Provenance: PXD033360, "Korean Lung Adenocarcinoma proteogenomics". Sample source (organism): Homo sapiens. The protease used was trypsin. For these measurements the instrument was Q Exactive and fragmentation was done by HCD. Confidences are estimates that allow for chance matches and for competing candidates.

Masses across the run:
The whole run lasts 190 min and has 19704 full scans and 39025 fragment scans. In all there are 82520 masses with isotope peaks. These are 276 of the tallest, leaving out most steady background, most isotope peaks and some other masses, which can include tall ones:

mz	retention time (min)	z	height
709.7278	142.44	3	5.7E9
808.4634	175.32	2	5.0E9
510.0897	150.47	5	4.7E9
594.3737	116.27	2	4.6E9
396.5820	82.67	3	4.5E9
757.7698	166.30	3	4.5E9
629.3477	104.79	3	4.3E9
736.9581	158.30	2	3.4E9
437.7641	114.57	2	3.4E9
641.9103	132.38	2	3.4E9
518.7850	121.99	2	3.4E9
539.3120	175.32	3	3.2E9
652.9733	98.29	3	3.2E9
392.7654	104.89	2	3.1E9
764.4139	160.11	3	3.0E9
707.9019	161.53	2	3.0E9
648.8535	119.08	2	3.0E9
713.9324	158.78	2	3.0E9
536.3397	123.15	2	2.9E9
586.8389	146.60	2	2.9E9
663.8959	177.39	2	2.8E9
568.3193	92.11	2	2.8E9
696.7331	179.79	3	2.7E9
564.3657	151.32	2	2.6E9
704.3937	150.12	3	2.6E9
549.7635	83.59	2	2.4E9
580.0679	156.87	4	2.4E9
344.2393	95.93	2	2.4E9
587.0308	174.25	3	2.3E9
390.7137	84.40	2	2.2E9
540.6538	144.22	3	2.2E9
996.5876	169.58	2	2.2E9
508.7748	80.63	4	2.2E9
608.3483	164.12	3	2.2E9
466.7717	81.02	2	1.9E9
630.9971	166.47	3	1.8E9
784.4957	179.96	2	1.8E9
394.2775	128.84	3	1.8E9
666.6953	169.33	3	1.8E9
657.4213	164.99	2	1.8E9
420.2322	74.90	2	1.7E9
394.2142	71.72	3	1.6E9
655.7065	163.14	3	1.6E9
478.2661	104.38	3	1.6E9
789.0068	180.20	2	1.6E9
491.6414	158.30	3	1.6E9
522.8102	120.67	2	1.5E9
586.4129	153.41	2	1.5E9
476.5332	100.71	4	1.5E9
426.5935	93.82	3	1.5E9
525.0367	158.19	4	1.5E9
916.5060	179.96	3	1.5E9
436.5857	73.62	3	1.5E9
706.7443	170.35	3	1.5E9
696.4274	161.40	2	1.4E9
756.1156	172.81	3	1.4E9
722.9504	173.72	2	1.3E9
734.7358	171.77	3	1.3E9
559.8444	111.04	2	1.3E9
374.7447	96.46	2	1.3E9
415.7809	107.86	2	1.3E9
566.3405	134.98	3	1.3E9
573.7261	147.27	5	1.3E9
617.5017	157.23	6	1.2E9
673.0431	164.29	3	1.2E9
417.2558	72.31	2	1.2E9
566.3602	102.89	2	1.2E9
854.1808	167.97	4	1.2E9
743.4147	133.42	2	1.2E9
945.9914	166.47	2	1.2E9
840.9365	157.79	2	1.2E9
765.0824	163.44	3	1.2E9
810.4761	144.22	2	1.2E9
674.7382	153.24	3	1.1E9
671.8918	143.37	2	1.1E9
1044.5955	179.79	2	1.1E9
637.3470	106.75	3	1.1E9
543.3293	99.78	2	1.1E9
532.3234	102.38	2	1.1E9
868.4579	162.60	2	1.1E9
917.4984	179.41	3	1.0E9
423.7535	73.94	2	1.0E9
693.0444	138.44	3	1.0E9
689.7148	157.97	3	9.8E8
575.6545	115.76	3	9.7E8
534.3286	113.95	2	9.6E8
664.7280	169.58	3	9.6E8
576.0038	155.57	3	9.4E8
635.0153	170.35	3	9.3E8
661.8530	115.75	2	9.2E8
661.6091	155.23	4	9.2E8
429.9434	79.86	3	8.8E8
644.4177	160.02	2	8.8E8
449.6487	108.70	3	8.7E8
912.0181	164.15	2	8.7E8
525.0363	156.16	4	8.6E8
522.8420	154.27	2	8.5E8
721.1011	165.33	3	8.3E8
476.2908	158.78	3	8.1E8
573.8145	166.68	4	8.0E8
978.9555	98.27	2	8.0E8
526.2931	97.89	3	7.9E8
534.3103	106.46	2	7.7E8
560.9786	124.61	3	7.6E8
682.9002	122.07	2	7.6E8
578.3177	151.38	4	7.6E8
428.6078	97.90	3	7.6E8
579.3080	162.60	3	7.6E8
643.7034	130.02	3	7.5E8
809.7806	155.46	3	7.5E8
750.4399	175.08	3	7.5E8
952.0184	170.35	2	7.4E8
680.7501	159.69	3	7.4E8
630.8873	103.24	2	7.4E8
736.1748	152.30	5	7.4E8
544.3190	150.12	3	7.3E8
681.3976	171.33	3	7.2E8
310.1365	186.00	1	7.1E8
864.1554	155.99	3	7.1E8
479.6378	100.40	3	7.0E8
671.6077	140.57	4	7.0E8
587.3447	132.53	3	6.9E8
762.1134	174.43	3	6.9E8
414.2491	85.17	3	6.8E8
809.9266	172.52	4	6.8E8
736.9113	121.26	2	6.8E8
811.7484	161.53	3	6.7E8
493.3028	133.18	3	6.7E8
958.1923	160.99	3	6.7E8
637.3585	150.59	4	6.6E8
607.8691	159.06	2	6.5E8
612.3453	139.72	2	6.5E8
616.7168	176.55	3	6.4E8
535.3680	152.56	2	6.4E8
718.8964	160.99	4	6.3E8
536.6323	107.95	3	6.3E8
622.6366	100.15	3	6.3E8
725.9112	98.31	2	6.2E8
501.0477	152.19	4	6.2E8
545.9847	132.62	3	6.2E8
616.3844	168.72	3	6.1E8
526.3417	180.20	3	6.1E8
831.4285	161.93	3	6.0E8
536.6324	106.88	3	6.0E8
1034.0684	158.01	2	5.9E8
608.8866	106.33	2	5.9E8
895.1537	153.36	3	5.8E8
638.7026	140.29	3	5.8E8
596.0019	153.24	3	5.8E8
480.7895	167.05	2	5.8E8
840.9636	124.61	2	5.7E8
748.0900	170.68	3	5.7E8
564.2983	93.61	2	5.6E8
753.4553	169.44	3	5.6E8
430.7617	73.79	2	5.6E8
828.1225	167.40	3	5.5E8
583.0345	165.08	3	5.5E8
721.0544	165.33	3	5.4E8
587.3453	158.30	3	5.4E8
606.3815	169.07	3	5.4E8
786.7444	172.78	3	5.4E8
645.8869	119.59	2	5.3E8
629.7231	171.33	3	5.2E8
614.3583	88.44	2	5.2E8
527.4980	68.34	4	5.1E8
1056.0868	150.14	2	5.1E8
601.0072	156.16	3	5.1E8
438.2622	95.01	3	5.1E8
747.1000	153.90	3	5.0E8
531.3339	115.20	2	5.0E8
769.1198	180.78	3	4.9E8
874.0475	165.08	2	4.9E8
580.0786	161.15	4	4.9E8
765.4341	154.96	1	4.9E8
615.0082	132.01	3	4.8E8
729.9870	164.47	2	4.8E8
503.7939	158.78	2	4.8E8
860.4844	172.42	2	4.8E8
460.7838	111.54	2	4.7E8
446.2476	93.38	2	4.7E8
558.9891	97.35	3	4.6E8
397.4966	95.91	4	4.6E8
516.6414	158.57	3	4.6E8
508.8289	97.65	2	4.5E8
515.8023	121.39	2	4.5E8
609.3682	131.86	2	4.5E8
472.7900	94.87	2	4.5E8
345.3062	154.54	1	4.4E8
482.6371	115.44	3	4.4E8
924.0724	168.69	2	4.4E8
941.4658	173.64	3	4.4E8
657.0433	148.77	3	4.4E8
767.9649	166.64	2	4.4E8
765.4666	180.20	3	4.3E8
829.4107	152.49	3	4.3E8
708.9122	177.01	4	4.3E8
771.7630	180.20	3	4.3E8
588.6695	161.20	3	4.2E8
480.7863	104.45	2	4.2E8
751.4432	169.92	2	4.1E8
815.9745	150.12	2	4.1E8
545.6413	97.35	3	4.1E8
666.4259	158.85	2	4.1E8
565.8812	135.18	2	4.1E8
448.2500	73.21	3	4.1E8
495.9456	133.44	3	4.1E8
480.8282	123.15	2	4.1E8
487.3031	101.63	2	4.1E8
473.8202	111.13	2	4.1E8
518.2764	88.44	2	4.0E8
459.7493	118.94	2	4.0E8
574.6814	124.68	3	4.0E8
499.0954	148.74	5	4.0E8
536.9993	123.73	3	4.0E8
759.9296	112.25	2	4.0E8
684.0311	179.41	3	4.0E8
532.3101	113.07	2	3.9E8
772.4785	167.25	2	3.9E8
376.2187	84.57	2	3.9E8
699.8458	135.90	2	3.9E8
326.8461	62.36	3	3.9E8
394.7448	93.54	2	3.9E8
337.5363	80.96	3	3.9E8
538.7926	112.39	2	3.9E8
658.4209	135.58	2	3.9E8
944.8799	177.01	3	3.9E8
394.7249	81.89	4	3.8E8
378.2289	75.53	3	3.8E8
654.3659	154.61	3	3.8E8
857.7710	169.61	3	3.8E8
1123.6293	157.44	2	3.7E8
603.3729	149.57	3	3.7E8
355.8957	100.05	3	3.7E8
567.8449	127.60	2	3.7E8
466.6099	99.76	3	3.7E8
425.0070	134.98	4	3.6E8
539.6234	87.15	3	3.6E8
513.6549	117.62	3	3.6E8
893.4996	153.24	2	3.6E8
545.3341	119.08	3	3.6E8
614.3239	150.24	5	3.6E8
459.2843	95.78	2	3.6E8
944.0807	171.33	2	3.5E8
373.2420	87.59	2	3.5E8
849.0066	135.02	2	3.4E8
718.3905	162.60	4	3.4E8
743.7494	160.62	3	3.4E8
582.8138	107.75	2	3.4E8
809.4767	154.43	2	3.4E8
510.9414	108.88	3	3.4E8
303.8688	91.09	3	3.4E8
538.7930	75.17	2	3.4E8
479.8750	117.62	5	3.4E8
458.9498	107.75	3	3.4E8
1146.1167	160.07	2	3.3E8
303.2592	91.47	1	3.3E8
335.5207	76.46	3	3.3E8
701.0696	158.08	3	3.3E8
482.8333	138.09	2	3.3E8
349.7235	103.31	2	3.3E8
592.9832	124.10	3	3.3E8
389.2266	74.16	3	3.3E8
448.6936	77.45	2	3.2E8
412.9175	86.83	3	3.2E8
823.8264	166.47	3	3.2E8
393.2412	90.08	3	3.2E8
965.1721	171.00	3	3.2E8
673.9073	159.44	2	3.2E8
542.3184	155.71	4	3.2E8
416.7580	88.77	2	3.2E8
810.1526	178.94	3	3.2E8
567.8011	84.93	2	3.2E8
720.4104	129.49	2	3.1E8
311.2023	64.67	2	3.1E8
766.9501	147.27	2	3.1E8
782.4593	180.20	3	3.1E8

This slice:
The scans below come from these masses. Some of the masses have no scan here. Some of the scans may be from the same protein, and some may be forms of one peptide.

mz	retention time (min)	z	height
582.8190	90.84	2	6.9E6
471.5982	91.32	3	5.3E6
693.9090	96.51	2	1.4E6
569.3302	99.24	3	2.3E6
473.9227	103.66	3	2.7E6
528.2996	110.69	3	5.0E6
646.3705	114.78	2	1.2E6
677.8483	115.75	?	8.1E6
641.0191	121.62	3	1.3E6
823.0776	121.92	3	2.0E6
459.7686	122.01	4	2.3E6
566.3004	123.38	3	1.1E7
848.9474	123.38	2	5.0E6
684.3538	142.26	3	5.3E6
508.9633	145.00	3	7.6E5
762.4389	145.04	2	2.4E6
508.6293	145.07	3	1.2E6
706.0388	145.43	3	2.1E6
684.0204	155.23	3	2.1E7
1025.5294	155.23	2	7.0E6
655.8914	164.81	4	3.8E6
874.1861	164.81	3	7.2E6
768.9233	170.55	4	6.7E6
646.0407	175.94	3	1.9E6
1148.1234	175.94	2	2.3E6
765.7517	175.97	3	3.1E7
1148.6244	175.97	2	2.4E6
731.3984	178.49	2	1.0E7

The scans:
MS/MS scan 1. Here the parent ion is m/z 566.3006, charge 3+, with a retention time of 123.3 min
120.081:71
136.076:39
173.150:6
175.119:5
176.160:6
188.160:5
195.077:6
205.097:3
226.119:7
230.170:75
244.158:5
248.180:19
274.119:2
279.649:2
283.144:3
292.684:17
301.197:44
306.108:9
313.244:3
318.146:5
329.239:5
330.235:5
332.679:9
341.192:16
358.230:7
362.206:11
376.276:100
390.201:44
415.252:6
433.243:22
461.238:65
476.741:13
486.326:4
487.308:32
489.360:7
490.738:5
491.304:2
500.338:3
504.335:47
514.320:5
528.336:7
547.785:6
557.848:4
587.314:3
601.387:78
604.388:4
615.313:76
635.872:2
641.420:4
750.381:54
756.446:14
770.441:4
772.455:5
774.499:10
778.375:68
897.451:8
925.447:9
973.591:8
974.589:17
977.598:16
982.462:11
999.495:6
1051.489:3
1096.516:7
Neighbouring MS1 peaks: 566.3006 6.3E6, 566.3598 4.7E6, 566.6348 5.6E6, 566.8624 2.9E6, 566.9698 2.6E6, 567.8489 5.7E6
Peptide matches:
#1 (+229.16)-C(+57.02)APGYFGNPQK(+229.16), 99%
Identified fragments:
376.276,y1
601.387,y3
615.313,b4
230.170,cleaved tag
120.081,Imm-F
778.375,b5
461.238,b2
750.381,a5
504.335,y2
390.201,b1
301.197,y3^2+
136.076,Imm-Y
487.308,y2-NH3
433.243,a2
292.684,y3-NH3^2+
982.462,b7
362.206,a1
925.447,b6
897.451,a6
1096.516,b8
226.119,int. PQ
772.455,y5
244.158,y2-NH3^2+
318.146,int. PGY
486.326,y2-H2O
587.314,a4
205.097,int. FG

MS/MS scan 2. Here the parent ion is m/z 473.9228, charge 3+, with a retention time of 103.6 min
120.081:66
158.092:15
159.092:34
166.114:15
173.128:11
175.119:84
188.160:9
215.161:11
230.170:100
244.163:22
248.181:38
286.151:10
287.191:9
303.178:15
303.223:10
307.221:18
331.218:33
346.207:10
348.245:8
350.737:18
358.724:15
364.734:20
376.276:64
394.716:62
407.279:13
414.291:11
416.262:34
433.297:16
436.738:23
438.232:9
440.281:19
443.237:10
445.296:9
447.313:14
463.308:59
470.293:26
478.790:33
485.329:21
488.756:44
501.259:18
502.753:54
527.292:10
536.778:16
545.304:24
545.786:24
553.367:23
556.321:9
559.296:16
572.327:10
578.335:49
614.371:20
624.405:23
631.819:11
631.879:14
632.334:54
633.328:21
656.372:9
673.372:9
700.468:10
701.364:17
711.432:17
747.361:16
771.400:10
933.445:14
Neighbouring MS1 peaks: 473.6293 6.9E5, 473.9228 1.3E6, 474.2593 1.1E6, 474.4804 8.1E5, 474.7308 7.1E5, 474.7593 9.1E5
Peptide matches:
#1 (+229.16)-TRWDSELQR, 99%
Identified fragments:
230.170,cleaved tag
175.119,y1
394.716,b4^2+
632.334,y5
502.753,b6^2+
159.092,Imm-W
416.262,y3
331.218,b1
470.293,b2-NH3
545.304,y4
244.163,b2^2+
559.296,b7^2+
747.361,y6
303.178,y2
158.092,y1-NH3
933.445,y7
286.151,y2-NH3
527.292,y4-H2O
771.400,b4-NH3
303.223,a1
438.232,b5^2+
656.372,b3-NH3

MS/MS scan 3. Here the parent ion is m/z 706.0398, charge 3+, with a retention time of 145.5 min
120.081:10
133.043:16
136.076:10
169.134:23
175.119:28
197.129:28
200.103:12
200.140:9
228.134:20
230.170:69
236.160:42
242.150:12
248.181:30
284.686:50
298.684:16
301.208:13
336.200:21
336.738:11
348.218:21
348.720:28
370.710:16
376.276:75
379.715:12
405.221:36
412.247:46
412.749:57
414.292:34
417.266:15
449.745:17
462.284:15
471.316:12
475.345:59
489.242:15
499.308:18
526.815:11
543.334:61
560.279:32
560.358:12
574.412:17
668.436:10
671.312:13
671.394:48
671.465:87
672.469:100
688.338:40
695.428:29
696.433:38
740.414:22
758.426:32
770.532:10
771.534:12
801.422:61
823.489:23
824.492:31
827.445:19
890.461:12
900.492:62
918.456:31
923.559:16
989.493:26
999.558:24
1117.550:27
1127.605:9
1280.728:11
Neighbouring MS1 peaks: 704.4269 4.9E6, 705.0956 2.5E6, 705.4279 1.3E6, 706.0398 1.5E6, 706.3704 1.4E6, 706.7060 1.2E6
Peptide matches:
#1 (+229.16)-ALEQSC(+57.02)AQVVLQAANER, 99%
Identified fragments:
230.170,cleaved tag
900.492,y8
543.334,b3
801.422,y7
671.394,b4
688.338,y6
414.292,b2
758.426,b5
560.279,y5
918.456,b6
175.119,y1
1117.550,b8
989.493,b7
999.558,y9
740.414,b5-H2O
133.043,Imm-C(cam)
489.242,y4
671.312,y6-NH3
301.208,b1
890.461,a6

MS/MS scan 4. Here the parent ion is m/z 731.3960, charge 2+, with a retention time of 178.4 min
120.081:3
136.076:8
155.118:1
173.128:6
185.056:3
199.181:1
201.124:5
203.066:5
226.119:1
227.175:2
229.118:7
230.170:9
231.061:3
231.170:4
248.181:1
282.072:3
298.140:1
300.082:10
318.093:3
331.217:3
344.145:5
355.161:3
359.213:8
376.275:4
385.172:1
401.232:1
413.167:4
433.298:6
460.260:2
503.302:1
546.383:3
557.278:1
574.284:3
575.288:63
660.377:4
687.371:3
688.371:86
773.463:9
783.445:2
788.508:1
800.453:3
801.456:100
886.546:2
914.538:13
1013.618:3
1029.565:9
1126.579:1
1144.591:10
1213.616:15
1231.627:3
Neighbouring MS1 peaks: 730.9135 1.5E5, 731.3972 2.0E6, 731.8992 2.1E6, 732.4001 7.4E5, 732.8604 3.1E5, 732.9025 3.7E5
Peptide matches:
#1 (+229.16)-ETDLLLDDSLV, 99%
Identified fragments:
801.456,b5
688.371,b4
575.288,b3
1213.616,b9-H2O
914.538,b6
300.082,int. DDS-H2O
1144.591,b8
1029.565,b7
773.463,a5
230.170,cleaved tag
359.213,b1
229.118,int. DL
173.128,int. SL-CO
201.124,int. SL
203.066,int. DS
344.145,int. LDD
231.170,y2
660.377,a4
231.061,int. DD
318.093,int. DDS
1231.627,b9
185.056,int. DS-H2O
331.217,a1
886.546,a6
227.175,int. LL
460.260,b2
783.445,b5-H2O
199.181,int. LL-CO
1126.579,b8-H2O
557.278,b3-H2O

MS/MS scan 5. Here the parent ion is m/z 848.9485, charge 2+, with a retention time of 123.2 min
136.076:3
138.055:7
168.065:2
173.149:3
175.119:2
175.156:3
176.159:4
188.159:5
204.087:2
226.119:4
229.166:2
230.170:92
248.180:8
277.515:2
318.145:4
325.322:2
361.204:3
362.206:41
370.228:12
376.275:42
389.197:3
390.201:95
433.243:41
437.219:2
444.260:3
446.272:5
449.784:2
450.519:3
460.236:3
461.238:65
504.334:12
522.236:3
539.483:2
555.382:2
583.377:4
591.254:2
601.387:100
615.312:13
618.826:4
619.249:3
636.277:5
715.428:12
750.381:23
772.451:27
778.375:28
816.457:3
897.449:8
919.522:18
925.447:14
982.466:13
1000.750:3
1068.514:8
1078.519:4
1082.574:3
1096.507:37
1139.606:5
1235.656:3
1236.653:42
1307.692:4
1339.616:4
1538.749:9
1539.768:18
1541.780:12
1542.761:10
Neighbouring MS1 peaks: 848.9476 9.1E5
Same neutral mass as scan 1, at another charge and at about the same time. The peaks in common include scan 1's b5, b6, b7, b8, y1, y2, y3 and y5.
Peptide matches:
#1 (+229.16)-C(+57.02)APGYFGNPQK(+229.16), 99%
Identified fragments:
601.387,y3
390.201,b1
230.170,cleaved tag
461.238,b2
1236.653,y9
376.275,y1
362.206,a1
433.243,a2
1096.507,b8
778.375,b5
772.451,y5
750.381,a5
919.522,y6
925.447,b6
615.312,b4
982.466,b7
504.334,y2
715.428,y4
1068.514,a8
897.449,a6
1139.606,y8
636.277,int. PGYFGN
318.145,int. PGY
618.826,y9^2+
1307.692,y10
583.377,y3-H2O
226.119,int. PQ
136.076,Imm-Y
1082.574,y7
522.236,int. PGYFG

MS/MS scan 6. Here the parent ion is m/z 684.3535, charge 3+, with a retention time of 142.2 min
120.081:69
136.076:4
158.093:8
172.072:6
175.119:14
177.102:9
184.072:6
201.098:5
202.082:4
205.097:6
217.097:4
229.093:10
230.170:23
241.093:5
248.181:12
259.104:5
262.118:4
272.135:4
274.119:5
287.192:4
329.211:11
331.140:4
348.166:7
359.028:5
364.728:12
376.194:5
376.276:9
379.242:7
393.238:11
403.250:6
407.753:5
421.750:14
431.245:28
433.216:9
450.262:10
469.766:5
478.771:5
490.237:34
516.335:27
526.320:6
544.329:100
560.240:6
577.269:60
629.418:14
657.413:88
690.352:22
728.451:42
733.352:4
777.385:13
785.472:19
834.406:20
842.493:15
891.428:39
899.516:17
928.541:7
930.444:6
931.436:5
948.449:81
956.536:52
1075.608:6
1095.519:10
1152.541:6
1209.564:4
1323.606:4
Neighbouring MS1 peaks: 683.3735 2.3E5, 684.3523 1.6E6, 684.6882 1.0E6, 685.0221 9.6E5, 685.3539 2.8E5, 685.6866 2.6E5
Peptide matches:
#1 (+229.16)-GGSLLAGGGGFGGGSLSGGGGSR, 99%
Identified fragments:
544.329,b4
657.413,b5
948.449,y12
120.081,Imm-F
577.269,y7
956.536,b10
728.451,b6
891.428,y11
490.237,y6
431.245,b3
516.335,a4
230.170,cleaved tag
690.352,y8
834.406,y10
785.472,b7
899.516,b9
842.493,b8
629.418,a5
175.119,y1
777.385,y9
1095.519,y13
229.093,int. GGGG
177.102,int. GF-CO
433.216,y5
158.093,y1-NH3
928.541,a10
526.320,b4-H2O
1152.541,y14
184.072,int. GGS-H2O
403.250,a3
560.240,y7-NH3
930.444,y12-H2O
205.097,int. GF
172.072,int. GGG
376.194,y4
259.104,int. GGGS
1209.564,y15
202.082,int. GGS
1323.606,y17
262.118,int. GGF
287.192,b1

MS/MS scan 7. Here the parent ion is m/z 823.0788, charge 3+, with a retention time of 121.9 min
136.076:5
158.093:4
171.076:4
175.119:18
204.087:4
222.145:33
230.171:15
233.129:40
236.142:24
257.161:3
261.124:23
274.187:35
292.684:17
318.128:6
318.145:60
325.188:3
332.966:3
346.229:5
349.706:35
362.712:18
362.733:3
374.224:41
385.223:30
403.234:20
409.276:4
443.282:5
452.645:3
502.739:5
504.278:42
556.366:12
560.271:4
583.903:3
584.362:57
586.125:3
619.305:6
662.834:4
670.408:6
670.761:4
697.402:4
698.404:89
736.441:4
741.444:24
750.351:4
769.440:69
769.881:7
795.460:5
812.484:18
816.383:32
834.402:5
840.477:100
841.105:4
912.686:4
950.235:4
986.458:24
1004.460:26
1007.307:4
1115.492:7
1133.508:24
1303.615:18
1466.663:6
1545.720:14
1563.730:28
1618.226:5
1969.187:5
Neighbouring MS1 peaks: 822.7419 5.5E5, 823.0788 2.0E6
Peptide matches:
#1 (+229.16)-GSPLNAAPYGIESM(+15.99)SQDTEVR, 85%
Identified fragments:
840.477,b7
698.404,b5
769.440,b6
318.145,int. PYG
584.362,b4
504.278,y4
374.224,b2
233.129,int. PY-CO
274.187,y2
816.383,y7-H2O
385.223,y3-H2O
1563.730,y14-CH4SO
1004.460,y9-CH4SO
741.444,a6
1133.508,y10-CH4SO
261.124,int. PY
403.234,y3
812.484,a7
175.119,y1
1303.615,y12-CH4SO
230.171,cleaved tag
556.366,a4
619.305,y5
670.408,a5
834.402,y7
443.282,a3
346.229,a2
136.076,Imm-Y
158.093,y1-NH3
560.271,int. PYGIE
257.161,y2-NH3
325.188,int. PLN

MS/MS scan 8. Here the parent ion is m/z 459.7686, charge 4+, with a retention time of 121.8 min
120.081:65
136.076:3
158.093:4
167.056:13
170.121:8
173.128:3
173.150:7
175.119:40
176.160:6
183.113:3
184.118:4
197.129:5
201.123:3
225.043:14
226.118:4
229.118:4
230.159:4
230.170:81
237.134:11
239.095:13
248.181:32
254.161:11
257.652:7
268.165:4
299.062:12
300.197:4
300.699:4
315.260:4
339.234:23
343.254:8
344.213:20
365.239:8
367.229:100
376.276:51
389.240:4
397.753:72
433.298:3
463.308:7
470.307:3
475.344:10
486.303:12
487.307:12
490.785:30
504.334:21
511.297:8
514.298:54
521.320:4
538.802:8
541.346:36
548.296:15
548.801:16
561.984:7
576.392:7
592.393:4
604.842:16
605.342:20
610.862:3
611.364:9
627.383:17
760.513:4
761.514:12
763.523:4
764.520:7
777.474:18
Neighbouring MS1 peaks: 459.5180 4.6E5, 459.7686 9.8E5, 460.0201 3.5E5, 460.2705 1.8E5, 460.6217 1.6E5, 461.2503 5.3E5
Peptide matches:
#1 (+229.16)-HFLLDGEPRPVAVR with an M+1 precursor, 99%
Identified fragments:
367.229,b1
230.170,cleaved tag
397.753,y7^2+
120.081,Imm-F
514.298,b2
175.119,y1
541.346,y5
490.785,y9^2+
339.234,a1
605.342,y11^2+ isotope
777.474,y7-NH3
627.383,b3
604.842,y11^2+
548.801,y10^2+ isotope
548.296,y10^2+
486.303,a2
254.161,int. PR
257.652,b2^2+
197.129,int. PV
268.165,int. PVA
229.118,int. LD
521.320,int. PRPVA
184.118,b1^2+
389.240,y7-NH3^2+
158.093,y1-NH3
201.123,int. LD-CO

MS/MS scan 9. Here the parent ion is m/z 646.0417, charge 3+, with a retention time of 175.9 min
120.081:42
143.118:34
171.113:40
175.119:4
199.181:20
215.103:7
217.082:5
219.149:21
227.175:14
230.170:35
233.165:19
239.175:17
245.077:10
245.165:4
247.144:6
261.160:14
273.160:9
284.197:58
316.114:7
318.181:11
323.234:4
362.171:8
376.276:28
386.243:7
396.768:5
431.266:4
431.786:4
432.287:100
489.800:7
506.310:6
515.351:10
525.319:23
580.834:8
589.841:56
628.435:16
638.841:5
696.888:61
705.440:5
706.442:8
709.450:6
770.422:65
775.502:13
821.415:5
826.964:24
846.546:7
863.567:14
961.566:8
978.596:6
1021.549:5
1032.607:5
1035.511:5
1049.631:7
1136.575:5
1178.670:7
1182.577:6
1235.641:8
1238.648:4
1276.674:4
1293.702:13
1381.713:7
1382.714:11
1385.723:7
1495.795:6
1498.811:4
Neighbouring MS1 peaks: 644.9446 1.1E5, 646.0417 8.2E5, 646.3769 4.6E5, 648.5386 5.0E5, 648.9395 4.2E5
Peptide matches:
#1 GLLLFVDEADAFLRK(+229.16), 99%
Identified fragments:
432.287,y5^2+
770.422,y11^2+
696.888,y10^2+
284.197,b3
589.841,y8^2+
120.081,Imm-F
171.113,b2
230.170,cleaved tag
143.118,a2
376.276,y1
826.964,y12^2+
525.319,y7^2+
219.149,int. FV-CO
199.181,int. LL-CO
233.165,int. LF-CO
628.435,y3-NH3
227.175,int. LL
863.567,y5
261.160,int. LF
1293.702,y9
775.502,y4-NH3
245.077,int. DE
515.351,y2-NH3
362.171,int. FVD
961.566,y6-NH3
580.834,y8-H2O^2+
1049.631,y7
846.546,y5-NH3
215.103,int. VD
489.800,y6^2+
1178.670,y8
316.114,int. DEA
978.596,y6
247.144,int. FV
1032.607,y7-NH3
396.768,y4^2+
217.082,int. DE-CO
638.841,y9-NH3^2+
1276.674,y9-NH3
323.234,y3^2+

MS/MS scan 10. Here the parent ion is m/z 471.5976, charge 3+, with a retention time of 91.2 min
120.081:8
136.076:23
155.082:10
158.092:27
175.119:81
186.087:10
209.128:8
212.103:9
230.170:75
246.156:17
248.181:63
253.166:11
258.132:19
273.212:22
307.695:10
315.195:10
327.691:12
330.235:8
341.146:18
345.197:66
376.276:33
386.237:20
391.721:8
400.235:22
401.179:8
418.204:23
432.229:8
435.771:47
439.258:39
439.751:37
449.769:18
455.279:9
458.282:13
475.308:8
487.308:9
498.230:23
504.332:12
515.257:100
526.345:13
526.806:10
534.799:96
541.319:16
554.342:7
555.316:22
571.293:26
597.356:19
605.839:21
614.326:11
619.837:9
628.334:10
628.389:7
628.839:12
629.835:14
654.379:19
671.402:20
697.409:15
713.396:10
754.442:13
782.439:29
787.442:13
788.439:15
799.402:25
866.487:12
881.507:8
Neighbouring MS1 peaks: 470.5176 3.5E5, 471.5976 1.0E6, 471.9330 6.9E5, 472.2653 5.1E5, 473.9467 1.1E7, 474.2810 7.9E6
Peptide matches:
#1 (+229.16)-DLRGQVPGGER, 99%
Identified fragments:
515.257,y5
534.799,y10^2+
175.119,y1
230.170,cleaved tag
345.197,b1
782.439,b5-NH3
158.092,y1-NH3
799.402,y8
418.204,y4
498.230,y5-NH3
555.316,b9^2+
400.235,b5^2+
671.402,b4
597.356,b3-NH3
654.379,b4-NH3
258.132,y5^2+
341.146,int. PGGE
449.769,b6^2+
458.282,b2
327.691,b4-NH3^2+
614.326,y6
186.087,int. GQ
526.806,b8^2+
307.695,b3^2+
155.082,int. PG
212.103,int. PGG
619.837,b10^2+
391.721,b5-NH3^2+
401.179,y4-NH3
881.507,b6-NH3

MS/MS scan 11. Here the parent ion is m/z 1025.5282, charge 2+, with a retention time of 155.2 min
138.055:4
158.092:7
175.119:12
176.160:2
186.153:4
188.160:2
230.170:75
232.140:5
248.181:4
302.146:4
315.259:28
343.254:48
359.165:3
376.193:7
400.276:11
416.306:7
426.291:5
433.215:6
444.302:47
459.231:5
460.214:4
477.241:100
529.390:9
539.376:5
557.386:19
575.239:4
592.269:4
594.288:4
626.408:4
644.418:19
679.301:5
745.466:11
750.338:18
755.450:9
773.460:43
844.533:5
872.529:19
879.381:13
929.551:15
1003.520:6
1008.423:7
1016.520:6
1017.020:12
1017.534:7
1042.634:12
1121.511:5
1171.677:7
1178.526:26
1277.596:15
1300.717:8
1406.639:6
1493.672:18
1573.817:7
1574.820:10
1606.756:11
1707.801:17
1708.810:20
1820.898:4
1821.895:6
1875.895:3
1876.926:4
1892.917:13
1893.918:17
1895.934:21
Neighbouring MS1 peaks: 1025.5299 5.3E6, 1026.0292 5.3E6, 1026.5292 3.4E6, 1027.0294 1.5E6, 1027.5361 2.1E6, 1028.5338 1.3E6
Peptide matches:
#1 (+229.16)-LTLSEVGLEEASDTGSGR, 99%
Identified fragments:
477.241,y5
230.170,cleaved tag
343.254,b1
444.302,b2
773.460,b5
315.259,a1
1178.526,y12
1708.810,y17 isotope
557.386,b3
644.418,b4
872.529,b6
1493.672,y15
750.338,y8
1707.801,y17
1277.596,y13
929.551,b7
879.381,y9
1017.020,precursor-NH3^2+
175.119,y1
1042.634,b8
745.466,a5
1606.756,y16
1574.820,b13 isotope
529.390,a3
755.450,b5-H2O
1300.717,b10
1573.817,b13
1171.677,b9
158.092,y1-NH3
416.306,a2
1008.423,y10
376.193,y4
1406.639,y14
1016.520,precursor-H2O^2+
679.301,y7
844.533,a6
426.291,b2-H2O
232.140,y2
1121.511,y11
539.376,b3-H2O
459.231,y5-H2O
626.408,b4-H2O
302.146,y3-NH3
460.214,y5-NH3
575.239,y6-NH3
592.269,y6
359.165,y4-NH3

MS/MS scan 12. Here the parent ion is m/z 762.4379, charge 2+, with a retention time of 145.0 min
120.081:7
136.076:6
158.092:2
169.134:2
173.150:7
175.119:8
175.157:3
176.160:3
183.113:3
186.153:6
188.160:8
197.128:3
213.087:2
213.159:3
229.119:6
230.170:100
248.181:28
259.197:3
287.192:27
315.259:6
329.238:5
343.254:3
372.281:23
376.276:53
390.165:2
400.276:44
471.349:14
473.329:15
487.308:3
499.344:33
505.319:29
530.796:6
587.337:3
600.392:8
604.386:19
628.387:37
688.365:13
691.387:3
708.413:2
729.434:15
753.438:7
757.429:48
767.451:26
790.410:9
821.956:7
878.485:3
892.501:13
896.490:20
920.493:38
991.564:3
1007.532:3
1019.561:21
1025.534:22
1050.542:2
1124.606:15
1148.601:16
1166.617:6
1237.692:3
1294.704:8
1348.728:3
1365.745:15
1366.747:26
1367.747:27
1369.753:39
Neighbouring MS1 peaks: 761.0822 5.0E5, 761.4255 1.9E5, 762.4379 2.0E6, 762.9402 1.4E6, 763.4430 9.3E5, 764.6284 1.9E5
Peptide matches:
#1 (+229.16)-GLVEEYVEK(+229.16), 99%
Identified fragments:
230.170,cleaved tag
376.276,y1
757.429,b5
400.276,b2
920.493,b6
628.387,b4
499.344,b3
505.319,y2
287.192,b1
767.451,y4
372.281,a2
1025.534,y6
1019.561,b7
896.490,y5
604.386,y3
1148.601,b8
1124.606,y7
729.434,a5
471.349,a3
892.501,a6
600.392,a4
753.438,precursor-H2O^2+
136.076,Imm-Y
229.119,int. VE
878.485,y5-H2O
1237.692,y8
991.564,a7
487.308,y2-H2O
259.197,a1
1007.532,y6-H2O
213.159,int. LV

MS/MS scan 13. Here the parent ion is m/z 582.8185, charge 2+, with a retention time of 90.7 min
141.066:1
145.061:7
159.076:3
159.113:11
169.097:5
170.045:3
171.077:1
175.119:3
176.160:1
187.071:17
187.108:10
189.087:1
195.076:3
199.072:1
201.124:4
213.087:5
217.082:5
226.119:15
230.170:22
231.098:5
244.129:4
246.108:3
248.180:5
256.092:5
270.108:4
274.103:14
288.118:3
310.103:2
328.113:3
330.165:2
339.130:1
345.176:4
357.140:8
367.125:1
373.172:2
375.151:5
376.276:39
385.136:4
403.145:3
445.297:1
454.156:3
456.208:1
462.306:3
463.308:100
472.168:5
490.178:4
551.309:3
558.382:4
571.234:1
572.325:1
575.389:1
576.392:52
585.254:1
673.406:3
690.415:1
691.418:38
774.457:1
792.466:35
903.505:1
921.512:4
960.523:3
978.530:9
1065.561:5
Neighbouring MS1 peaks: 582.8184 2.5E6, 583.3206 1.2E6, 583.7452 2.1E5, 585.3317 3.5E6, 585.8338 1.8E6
Peptide matches:
#1 VSGETDLSK(+229.16), 99%
Identified fragments:
463.308,y2
576.392,y3
376.276,y1
691.418,y4
792.466,y5
230.170,cleaved tag
187.071,int. GE
226.119,b3-H2O
274.103,int. SGE
159.113,a2
187.108,b2
978.530,y7
145.061,int. SG
217.082,int. TD
375.151,int. SGET
1065.561,y8
169.097,b2-H2O
256.092,int. SGE-H2O
213.087,int. ET-H2O
231.098,int. ET
244.129,b3
345.176,a4
201.124,int. LS
270.108,int. GET-H2O
921.512,y6
558.382,y3-H2O
159.076,int. GE-CO
288.118,int. GET
403.145,int. GETD
673.406,y4-H2O
960.523,y7-H2O
330.165,int. TDL
373.172,b4
774.457,y5-H2O
189.087,int. TD-CO
445.297,y2-H2O
199.072,int. TD-H2O
571.234,b6-H2O
456.208,b5-H2O
903.505,y6-H2O

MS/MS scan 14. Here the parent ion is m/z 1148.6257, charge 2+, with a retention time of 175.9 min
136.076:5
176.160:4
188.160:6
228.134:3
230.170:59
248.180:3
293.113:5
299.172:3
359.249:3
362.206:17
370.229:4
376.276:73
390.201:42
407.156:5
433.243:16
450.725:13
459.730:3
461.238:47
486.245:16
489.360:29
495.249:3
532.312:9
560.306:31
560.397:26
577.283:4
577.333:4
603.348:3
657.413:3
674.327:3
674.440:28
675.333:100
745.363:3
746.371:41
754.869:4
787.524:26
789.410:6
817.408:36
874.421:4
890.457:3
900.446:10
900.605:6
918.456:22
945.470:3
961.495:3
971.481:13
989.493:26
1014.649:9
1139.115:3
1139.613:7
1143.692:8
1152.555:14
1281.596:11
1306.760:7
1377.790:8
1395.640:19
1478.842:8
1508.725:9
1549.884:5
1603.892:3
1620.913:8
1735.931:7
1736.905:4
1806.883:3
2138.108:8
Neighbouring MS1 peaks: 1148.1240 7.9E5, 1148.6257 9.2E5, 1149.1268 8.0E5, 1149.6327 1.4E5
Peptide matches:
#1 (+229.16)-C(+57.02)AVDAATAYENILNAIK(+229.16) with an M+1 precursor, 99%
Identified fragments:
675.333,b4
376.276,y1
230.170,cleaved tag
461.238,b2
390.201,b1
746.371,b5
817.408,b6
560.306,b3
489.360,y2
674.440,y4
560.397,y3
787.524,y5
989.493,b8
918.456,b7
1395.640,b11
362.206,a1
433.243,a2
1152.555,b9
971.481,b8-H2O
1281.596,b10
900.446,b7-H2O
532.312,a3
1014.649,y7
1508.725,b12
1478.842,y11
1377.790,y10
1620.913,y13
1143.692,y8
1306.760,y9
1735.931,y14
1139.613,precursor-NH3^2+
900.605,y6
789.410,a6
407.156,int. YEN
136.076,Imm-Y
1549.884,y12
293.113,int. YE
299.172,int. LNA
890.457,a7
1139.115,precursor-H2O^2+
657.413,y4-NH3
228.134,int. NI
1806.883,b15
1603.892,y13-NH3
359.249,y1-NH3
961.495,a8

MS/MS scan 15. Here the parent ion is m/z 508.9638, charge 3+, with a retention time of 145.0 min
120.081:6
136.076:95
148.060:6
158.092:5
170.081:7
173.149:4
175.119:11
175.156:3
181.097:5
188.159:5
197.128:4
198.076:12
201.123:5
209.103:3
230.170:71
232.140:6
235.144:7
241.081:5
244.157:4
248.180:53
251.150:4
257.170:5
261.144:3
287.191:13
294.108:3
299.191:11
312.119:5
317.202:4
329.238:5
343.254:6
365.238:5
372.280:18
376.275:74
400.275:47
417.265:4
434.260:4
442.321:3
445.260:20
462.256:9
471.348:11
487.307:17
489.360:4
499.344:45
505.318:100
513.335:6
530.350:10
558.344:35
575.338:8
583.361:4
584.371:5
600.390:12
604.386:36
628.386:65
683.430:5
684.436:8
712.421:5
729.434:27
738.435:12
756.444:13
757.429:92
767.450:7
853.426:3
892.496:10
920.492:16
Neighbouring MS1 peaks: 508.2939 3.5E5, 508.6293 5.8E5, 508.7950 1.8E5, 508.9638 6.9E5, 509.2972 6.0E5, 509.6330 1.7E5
Peptide matches:
#1 (+229.16)-GLVEEYVEK(+229.16) with an M+1 precursor, 99%
Identified fragments:
505.318,y2
136.076,Imm-Y
757.429,b5
376.275,y1
230.170,cleaved tag
628.386,b4
400.275,b2
499.344,b3
604.386,y3
729.434,a5
372.280,a2
487.307,y2-H2O
920.492,b6
287.191,b1
600.390,a4
471.348,a3
892.496,a6
767.450,y4
244.157,y2-H2O^2+

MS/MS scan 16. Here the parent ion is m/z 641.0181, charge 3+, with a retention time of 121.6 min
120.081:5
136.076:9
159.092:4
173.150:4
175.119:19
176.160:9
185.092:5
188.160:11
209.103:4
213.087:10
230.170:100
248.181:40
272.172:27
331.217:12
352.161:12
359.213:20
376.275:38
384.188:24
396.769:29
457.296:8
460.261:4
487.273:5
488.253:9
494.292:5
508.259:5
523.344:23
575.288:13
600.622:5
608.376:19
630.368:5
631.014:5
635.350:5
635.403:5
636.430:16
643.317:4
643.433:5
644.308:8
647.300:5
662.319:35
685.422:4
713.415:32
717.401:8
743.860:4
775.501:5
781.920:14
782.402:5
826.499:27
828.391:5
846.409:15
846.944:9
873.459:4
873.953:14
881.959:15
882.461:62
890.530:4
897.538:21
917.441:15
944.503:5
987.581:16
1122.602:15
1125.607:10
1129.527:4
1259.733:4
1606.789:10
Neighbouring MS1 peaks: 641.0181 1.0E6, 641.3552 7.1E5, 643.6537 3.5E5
Peptide matches:
#1 (+229.16)-EESSPSAPDRLFK(+229.16), 99%
Identified fragments:
230.170,cleaved tag
376.275,y1
662.319,b4
396.769,y4^2+
523.344,y2
359.213,b1
636.430,y3
987.581,y6-NH3
917.441,b7
846.409,b6
781.920,y12^2+
575.288,b3
331.217,a1
488.253,b2
644.308,b4-H2O
717.401,y11^2+
120.081,Imm-F
635.350,precursor-NH3^3+
494.292,y6-NH3^2+
630.368,y9^2+
828.391,b6-H2O
775.501,y4-NH3
1259.733,y9
643.317,b10^2+
1129.527,b9
890.530,y5-NH3
460.261,a2

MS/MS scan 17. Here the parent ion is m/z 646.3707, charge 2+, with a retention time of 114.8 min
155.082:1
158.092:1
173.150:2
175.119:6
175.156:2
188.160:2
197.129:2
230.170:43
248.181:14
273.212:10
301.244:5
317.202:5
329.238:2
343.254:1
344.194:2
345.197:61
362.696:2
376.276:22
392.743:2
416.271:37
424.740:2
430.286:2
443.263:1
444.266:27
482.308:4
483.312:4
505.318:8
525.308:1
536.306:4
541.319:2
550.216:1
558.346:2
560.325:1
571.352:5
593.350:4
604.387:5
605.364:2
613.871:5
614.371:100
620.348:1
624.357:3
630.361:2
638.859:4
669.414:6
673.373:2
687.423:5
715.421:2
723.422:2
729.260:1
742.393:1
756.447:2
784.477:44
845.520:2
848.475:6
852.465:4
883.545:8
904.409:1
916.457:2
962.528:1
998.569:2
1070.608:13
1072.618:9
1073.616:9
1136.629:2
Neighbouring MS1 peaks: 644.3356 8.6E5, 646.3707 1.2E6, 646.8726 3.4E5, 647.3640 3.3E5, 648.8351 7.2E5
Peptide matches:
#1 (+229.16)-DVPM(+15.99)VEK(+229.16), 99%
Identified fragments:
614.371,precursor-CH4SO^2+
345.197,b1
784.477,y5-CH4SO
230.170,cleaved tag
416.271,a2
444.266,b2
376.276,y1
883.545,y6-CH4SO
505.318,y2
848.475,y5
687.423,y4-CH4SO
317.202,a1
604.387,y3
852.465,b6-CH4SO
624.357,b4-CH4SO
392.743,y5-CH4SO^2+
541.319,b3
723.422,b5-CH4SO
916.457,b6
424.740,y5^2+

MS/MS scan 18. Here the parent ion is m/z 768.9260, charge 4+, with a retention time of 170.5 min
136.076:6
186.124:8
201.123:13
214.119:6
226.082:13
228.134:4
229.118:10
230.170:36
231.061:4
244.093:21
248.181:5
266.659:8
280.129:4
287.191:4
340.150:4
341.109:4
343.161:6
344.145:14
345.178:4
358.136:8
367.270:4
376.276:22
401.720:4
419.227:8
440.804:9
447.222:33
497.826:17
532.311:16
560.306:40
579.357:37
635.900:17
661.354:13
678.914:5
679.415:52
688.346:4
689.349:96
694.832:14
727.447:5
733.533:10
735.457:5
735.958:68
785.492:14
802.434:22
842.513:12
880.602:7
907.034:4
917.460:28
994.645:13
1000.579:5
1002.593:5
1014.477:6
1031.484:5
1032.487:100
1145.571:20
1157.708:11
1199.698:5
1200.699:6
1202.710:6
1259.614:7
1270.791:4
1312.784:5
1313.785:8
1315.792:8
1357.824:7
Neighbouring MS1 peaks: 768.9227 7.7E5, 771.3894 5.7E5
Peptide matches:
#1 (+229.16)-GC(+57.02)IELDDLNENVLSLYNFK(+229.16)K(+229.16) with an M+1 precursor, 99%
Identified fragments:
1032.487,b7
689.349,b4
735.958,y8^2+
679.415,y7^2+
560.306,b3
579.357,y5^2+
230.170,cleaved tag
447.222,b2
917.460,b6
376.276,y1
802.434,b5
244.093,int. NE
1145.571,b8
635.900,y6^2+
497.826,y4^2+
532.311,a3
344.145,int. LDD
785.492,y9^2+
201.123,int. LS
226.082,int. NE-H2O
994.645,y4
661.354,a4
842.513,y10^2+
1157.708,y5
733.533,y2
229.118,int. LD
440.804,y3^2+
186.124,int. NV-CO
358.136,int. NEN
419.227,a2
1357.824,y7
880.602,y3
1259.614,b9
1014.477,b7-H2O
214.119,int. NV
343.161,int. DLN
136.076,Imm-Y
727.447,y8-NH3^2+
1270.791,y6
287.191,b1
228.134,int. LN
367.270,y2^2+
907.034,y11^2+
231.061,int. DD

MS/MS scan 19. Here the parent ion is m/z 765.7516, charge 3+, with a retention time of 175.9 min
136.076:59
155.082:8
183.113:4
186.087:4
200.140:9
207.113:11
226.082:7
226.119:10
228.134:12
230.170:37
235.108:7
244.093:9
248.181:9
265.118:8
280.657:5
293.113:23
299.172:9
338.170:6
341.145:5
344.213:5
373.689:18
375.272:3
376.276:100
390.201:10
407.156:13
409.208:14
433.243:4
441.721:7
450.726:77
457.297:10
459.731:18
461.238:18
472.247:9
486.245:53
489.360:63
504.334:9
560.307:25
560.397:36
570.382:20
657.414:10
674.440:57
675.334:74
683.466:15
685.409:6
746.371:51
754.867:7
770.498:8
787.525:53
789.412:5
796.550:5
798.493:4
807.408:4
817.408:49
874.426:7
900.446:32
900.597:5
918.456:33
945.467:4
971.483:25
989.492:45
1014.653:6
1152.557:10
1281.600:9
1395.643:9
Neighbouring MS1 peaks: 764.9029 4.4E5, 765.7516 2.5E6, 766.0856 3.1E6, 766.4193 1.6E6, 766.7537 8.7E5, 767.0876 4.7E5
Peptide matches:
#1 (+229.16)-C(+57.02)AVDAATAYENILNAIK(+229.16), 99%
Identified fragments:
376.276,y1
675.334,b4
489.360,y2
136.076,Imm-Y
674.440,y4
787.525,y5
746.371,b5
817.408,b6
989.492,b8
230.170,cleaved tag
560.397,y3
918.456,b7
900.446,b7-H2O
971.483,b8-H2O
560.307,b3
293.113,int. YE
461.238,b2
407.156,int. YEN
228.134,int. NI
207.113,int. AY-CO
390.201,b1
1152.557,b9
657.414,y4-NH3
244.093,int. EN
1281.600,b10
200.140,int. NI-CO
299.172,int. LNA
1395.643,b11
265.118,int. YE-CO
770.498,y5-NH3
235.108,int. AY
226.082,int. EN-H2O
1014.653,y7
789.412,a6
186.087,int. NA
433.243,a2

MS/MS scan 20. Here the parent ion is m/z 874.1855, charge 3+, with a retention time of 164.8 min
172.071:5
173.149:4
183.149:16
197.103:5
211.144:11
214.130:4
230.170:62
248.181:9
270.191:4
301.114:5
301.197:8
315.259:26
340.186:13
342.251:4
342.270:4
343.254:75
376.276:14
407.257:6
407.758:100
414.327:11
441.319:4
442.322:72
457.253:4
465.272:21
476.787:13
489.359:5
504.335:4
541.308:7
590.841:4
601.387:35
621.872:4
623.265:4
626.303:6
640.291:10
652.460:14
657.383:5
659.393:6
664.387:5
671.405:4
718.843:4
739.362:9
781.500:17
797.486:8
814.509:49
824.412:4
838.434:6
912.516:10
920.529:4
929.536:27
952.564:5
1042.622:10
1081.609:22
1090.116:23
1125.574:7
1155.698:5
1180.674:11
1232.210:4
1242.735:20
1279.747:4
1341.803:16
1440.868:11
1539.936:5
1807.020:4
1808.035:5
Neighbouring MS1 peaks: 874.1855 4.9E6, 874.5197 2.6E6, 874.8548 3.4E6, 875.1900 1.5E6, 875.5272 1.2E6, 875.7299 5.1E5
Peptide matches:
#1 (+229.16)-IVPLENGEVVVSLIN(+0.98)GRPGAK(+229.16), 99%
Identified fragments:
407.758,y6^2+
343.254,b1
442.322,b2
230.170,cleaved tag
814.509,y6
601.387,y4
929.536,y7
315.259,a1
1090.116,y19^2+
1081.609,b8
465.272,y7^2+
1242.735,y10
781.500,b5
1341.803,y11
183.149,int. PL-CO
376.276,y1
652.460,b4
340.186,int. PLE
211.144,int. PL
1440.868,y12
1180.674,b9
414.327,a2
640.291,int. PLENGE
912.516,y7-NH3
1042.622,y8
797.486,y6-NH3
301.197,y4^2+
301.114,int. ENG
172.071,int. NG
1155.698,y9
1539.936,y13
952.564,b7
920.529,y16^2+
621.872,y10^2+
671.405,y11^2+
1279.747,b10
504.335,y3
214.130,int. GR

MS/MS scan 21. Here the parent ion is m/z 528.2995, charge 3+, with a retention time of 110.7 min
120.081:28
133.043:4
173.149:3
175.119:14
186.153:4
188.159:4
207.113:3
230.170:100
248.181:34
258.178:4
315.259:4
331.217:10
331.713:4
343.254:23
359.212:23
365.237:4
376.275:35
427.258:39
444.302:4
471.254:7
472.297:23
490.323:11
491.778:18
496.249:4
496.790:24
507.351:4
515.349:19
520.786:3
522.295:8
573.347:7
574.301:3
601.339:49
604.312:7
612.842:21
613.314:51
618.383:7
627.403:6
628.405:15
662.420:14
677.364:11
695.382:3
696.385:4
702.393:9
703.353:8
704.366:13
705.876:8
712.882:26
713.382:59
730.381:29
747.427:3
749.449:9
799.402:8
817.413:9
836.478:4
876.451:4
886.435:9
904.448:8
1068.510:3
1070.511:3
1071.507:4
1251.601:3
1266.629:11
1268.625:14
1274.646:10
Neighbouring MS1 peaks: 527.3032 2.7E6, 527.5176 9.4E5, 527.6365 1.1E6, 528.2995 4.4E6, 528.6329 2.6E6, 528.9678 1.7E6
Peptide matches:
#1 (+229.16)-ELEESSFRK(+229.16), 99%
Identified fragments:
230.170,cleaved tag
601.339,b3
427.258,y5^2+
376.275,y1
730.381,b4
120.081,Imm-F
359.212,b1
472.297,b2
612.842,y8^2+
515.349,y2-NH3
491.778,y6^2+
662.420,y3-NH3
331.217,a1
817.413,b5
886.435,b6-H2O
749.449,y4-NH3
904.448,b6
799.402,b5-H2O
522.295,precursor-H2O^3+
573.347,a3
604.312,b8^2+
331.713,y3-NH3^2+
444.302,a2
836.478,y5-NH3
876.451,a6
258.178,y2-NH3^2+

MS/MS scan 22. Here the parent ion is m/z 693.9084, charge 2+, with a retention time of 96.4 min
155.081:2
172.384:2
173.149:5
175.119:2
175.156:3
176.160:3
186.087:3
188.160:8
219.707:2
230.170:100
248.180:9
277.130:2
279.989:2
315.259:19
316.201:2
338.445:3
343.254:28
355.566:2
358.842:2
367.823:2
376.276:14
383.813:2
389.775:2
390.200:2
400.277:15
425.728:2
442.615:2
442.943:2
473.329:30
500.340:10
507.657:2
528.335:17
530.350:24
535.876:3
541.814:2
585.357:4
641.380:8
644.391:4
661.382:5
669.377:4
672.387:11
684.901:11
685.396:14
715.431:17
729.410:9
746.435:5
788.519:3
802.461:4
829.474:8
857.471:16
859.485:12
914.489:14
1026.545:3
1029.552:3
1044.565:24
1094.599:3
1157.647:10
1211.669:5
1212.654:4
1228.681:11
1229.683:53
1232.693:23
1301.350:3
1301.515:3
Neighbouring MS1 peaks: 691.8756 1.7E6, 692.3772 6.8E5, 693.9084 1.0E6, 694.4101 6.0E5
Peptide matches:
#1 (+229.16)-LGQGSGQGPK(+229.16), 99%
Identified fragments:
230.170,cleaved tag
473.329,y2
343.254,b1
1044.565,y9
530.350,y3
315.259,a1
715.431,y5
528.335,b3
857.471,b7
400.277,b2
376.276,y1
914.489,b8
685.396,precursor-NH3^2+
859.485,y7
684.901,precursor-H2O^2+
672.387,b5
500.340,a3
729.410,b6
829.474,a7
641.380,y4-NH3
585.357,b4
802.461,y6
644.391,a5
1026.545,y9-H2O
186.087,int. GQ
155.081,int. GP

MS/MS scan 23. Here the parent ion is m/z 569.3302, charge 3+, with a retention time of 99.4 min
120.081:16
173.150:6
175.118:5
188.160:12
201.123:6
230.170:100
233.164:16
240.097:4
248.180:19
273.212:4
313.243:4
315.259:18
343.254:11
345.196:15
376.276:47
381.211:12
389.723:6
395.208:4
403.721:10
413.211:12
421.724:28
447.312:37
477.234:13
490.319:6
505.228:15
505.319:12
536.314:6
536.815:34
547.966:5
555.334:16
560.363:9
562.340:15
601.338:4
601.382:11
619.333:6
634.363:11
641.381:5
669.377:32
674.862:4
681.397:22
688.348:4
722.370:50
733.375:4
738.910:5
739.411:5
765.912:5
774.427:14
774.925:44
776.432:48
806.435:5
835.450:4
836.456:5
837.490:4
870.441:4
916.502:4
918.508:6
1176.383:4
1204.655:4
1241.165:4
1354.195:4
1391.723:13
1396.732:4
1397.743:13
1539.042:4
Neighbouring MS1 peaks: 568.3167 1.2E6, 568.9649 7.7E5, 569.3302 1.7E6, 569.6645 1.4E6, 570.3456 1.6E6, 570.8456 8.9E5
Peptide matches:
#1 (+229.16)-DC(+57.02)PIK(+229.16)EEK(+229.16), 95%
Identified fragments:
230.170,cleaved tag
376.276,y1
536.815,b5^2+
681.397,y7^2+
505.228,b2
345.196,b1
477.234,a2
505.319,y2
634.363,y3
601.382,y6^2+
601.338,b6^2+

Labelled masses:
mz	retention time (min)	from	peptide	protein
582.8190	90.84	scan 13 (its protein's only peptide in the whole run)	VSGETDLSK(+229.16)	IMPA2 (rests on one peptide)
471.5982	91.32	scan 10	(+229.16)-DLRGQVPGGER	MCRIP1
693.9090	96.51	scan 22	(+229.16)-LGQGSGQGPK(+229.16)	CRACR2A
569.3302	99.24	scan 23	(+229.16)-DC(+57.02)PIK(+229.16)EEK(+229.16)	PTPN1
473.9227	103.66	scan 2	(+229.16)-TRWDSELQR	PIGT
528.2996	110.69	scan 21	(+229.16)-ELEESSFRK(+229.16)	INSR
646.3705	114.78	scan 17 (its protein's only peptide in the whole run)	(+229.16)-DVPM(+15.99)VEK(+229.16)	AP3D1 (rests on one peptide)
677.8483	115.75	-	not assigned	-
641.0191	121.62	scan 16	(+229.16)-EESSPSAPDRLFK(+229.16)	CRACR2A
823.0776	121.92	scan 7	(+229.16)-GSPLNAAPYGIESM(+15.99)SQDTEVR	PTPN1
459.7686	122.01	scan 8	(+229.16)-HFLLDGEPRPVAVR with an M+1 precursor	LAMA3
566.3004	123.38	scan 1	(+229.16)-C(+57.02)APGYFGNPQK(+229.16)	LAMA3
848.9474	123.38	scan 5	(+229.16)-C(+57.02)APGYFGNPQK(+229.16)	LAMA3
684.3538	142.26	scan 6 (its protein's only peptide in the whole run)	(+229.16)-GGSLLAGGGGFGGGSLSGGGGSR	KRT15 (or a close relative), a contaminant (rests on one peptide)
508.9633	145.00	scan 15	(+229.16)-GLVEEYVEK(+229.16) with an M+1 precursor	MCRIP1
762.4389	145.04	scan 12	(+229.16)-GLVEEYVEK(+229.16)	MCRIP1
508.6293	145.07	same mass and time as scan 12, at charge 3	(+229.16)-GLVEEYVEK(+229.16)	MCRIP1
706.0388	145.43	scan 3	(+229.16)-ALEQSC(+57.02)AQVVLQAANER	FSCN1
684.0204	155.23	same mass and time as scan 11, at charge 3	(+229.16)-LTLSEVGLEEASDTGSGR	LAMA3
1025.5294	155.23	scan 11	(+229.16)-LTLSEVGLEEASDTGSGR	LAMA3
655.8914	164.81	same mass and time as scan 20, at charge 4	(+229.16)-IVPLENGEVVVSLIN(+0.98)GRPGAK(+229.16)	LAMA3
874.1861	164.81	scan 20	(+229.16)-IVPLENGEVVVSLIN(+0.98)GRPGAK(+229.16)	LAMA3
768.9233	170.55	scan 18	(+229.16)-GC(+57.02)IELDDLNENVLSLYNFK(+229.16)K(+229.16) with an M+1 precursor	LAMA3
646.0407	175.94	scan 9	GLLLFVDEADAFLRK(+229.16)	ATAD3A (or a close relative)
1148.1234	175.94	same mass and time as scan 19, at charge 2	(+229.16)-C(+57.02)AVDAATAYENILNAIK(+229.16)	LAMA3
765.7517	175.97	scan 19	(+229.16)-C(+57.02)AVDAATAYENILNAIK(+229.16)	LAMA3
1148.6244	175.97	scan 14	(+229.16)-C(+57.02)AVDAATAYENILNAIK(+229.16) with an M+1 precursor	LAMA3
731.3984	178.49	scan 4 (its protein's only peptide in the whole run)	(+229.16)-ETDLLLDDSLV	PRDX5 (rests on one peptide)

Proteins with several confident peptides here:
- Scans 1, 5, 8, 11, 14, 18, 19 and 20: 6 peptides of Laminin subunit alpha-3 (LAMA3, Q16787). These scans cover residues 221-241, 912-925, 1629-1646, 1769-1779, 2171-2187 and 2560-2579 of its 3333 residues.
- Scans 7 and 23: 2 peptides of Tyrosine-protein phosphatase non-receptor type 1 (PTPN1, P18031). These scans cover residues 343-371 of its 435 residues.
- Scans 10, 12 and 15: 2 peptides of Mapk-regulated corepressor-interacting protein 1 (MCRIP1, C9JLW8). These scans cover residues 50-69 of its 97 residues.
- Scans 16 and 22: 2 peptides of EF-hand calcium-binding domain-containing protein 4B (CRACR2A, Q9BSW2). These scans cover residues 15-24 and 535-547 of its 731 residues.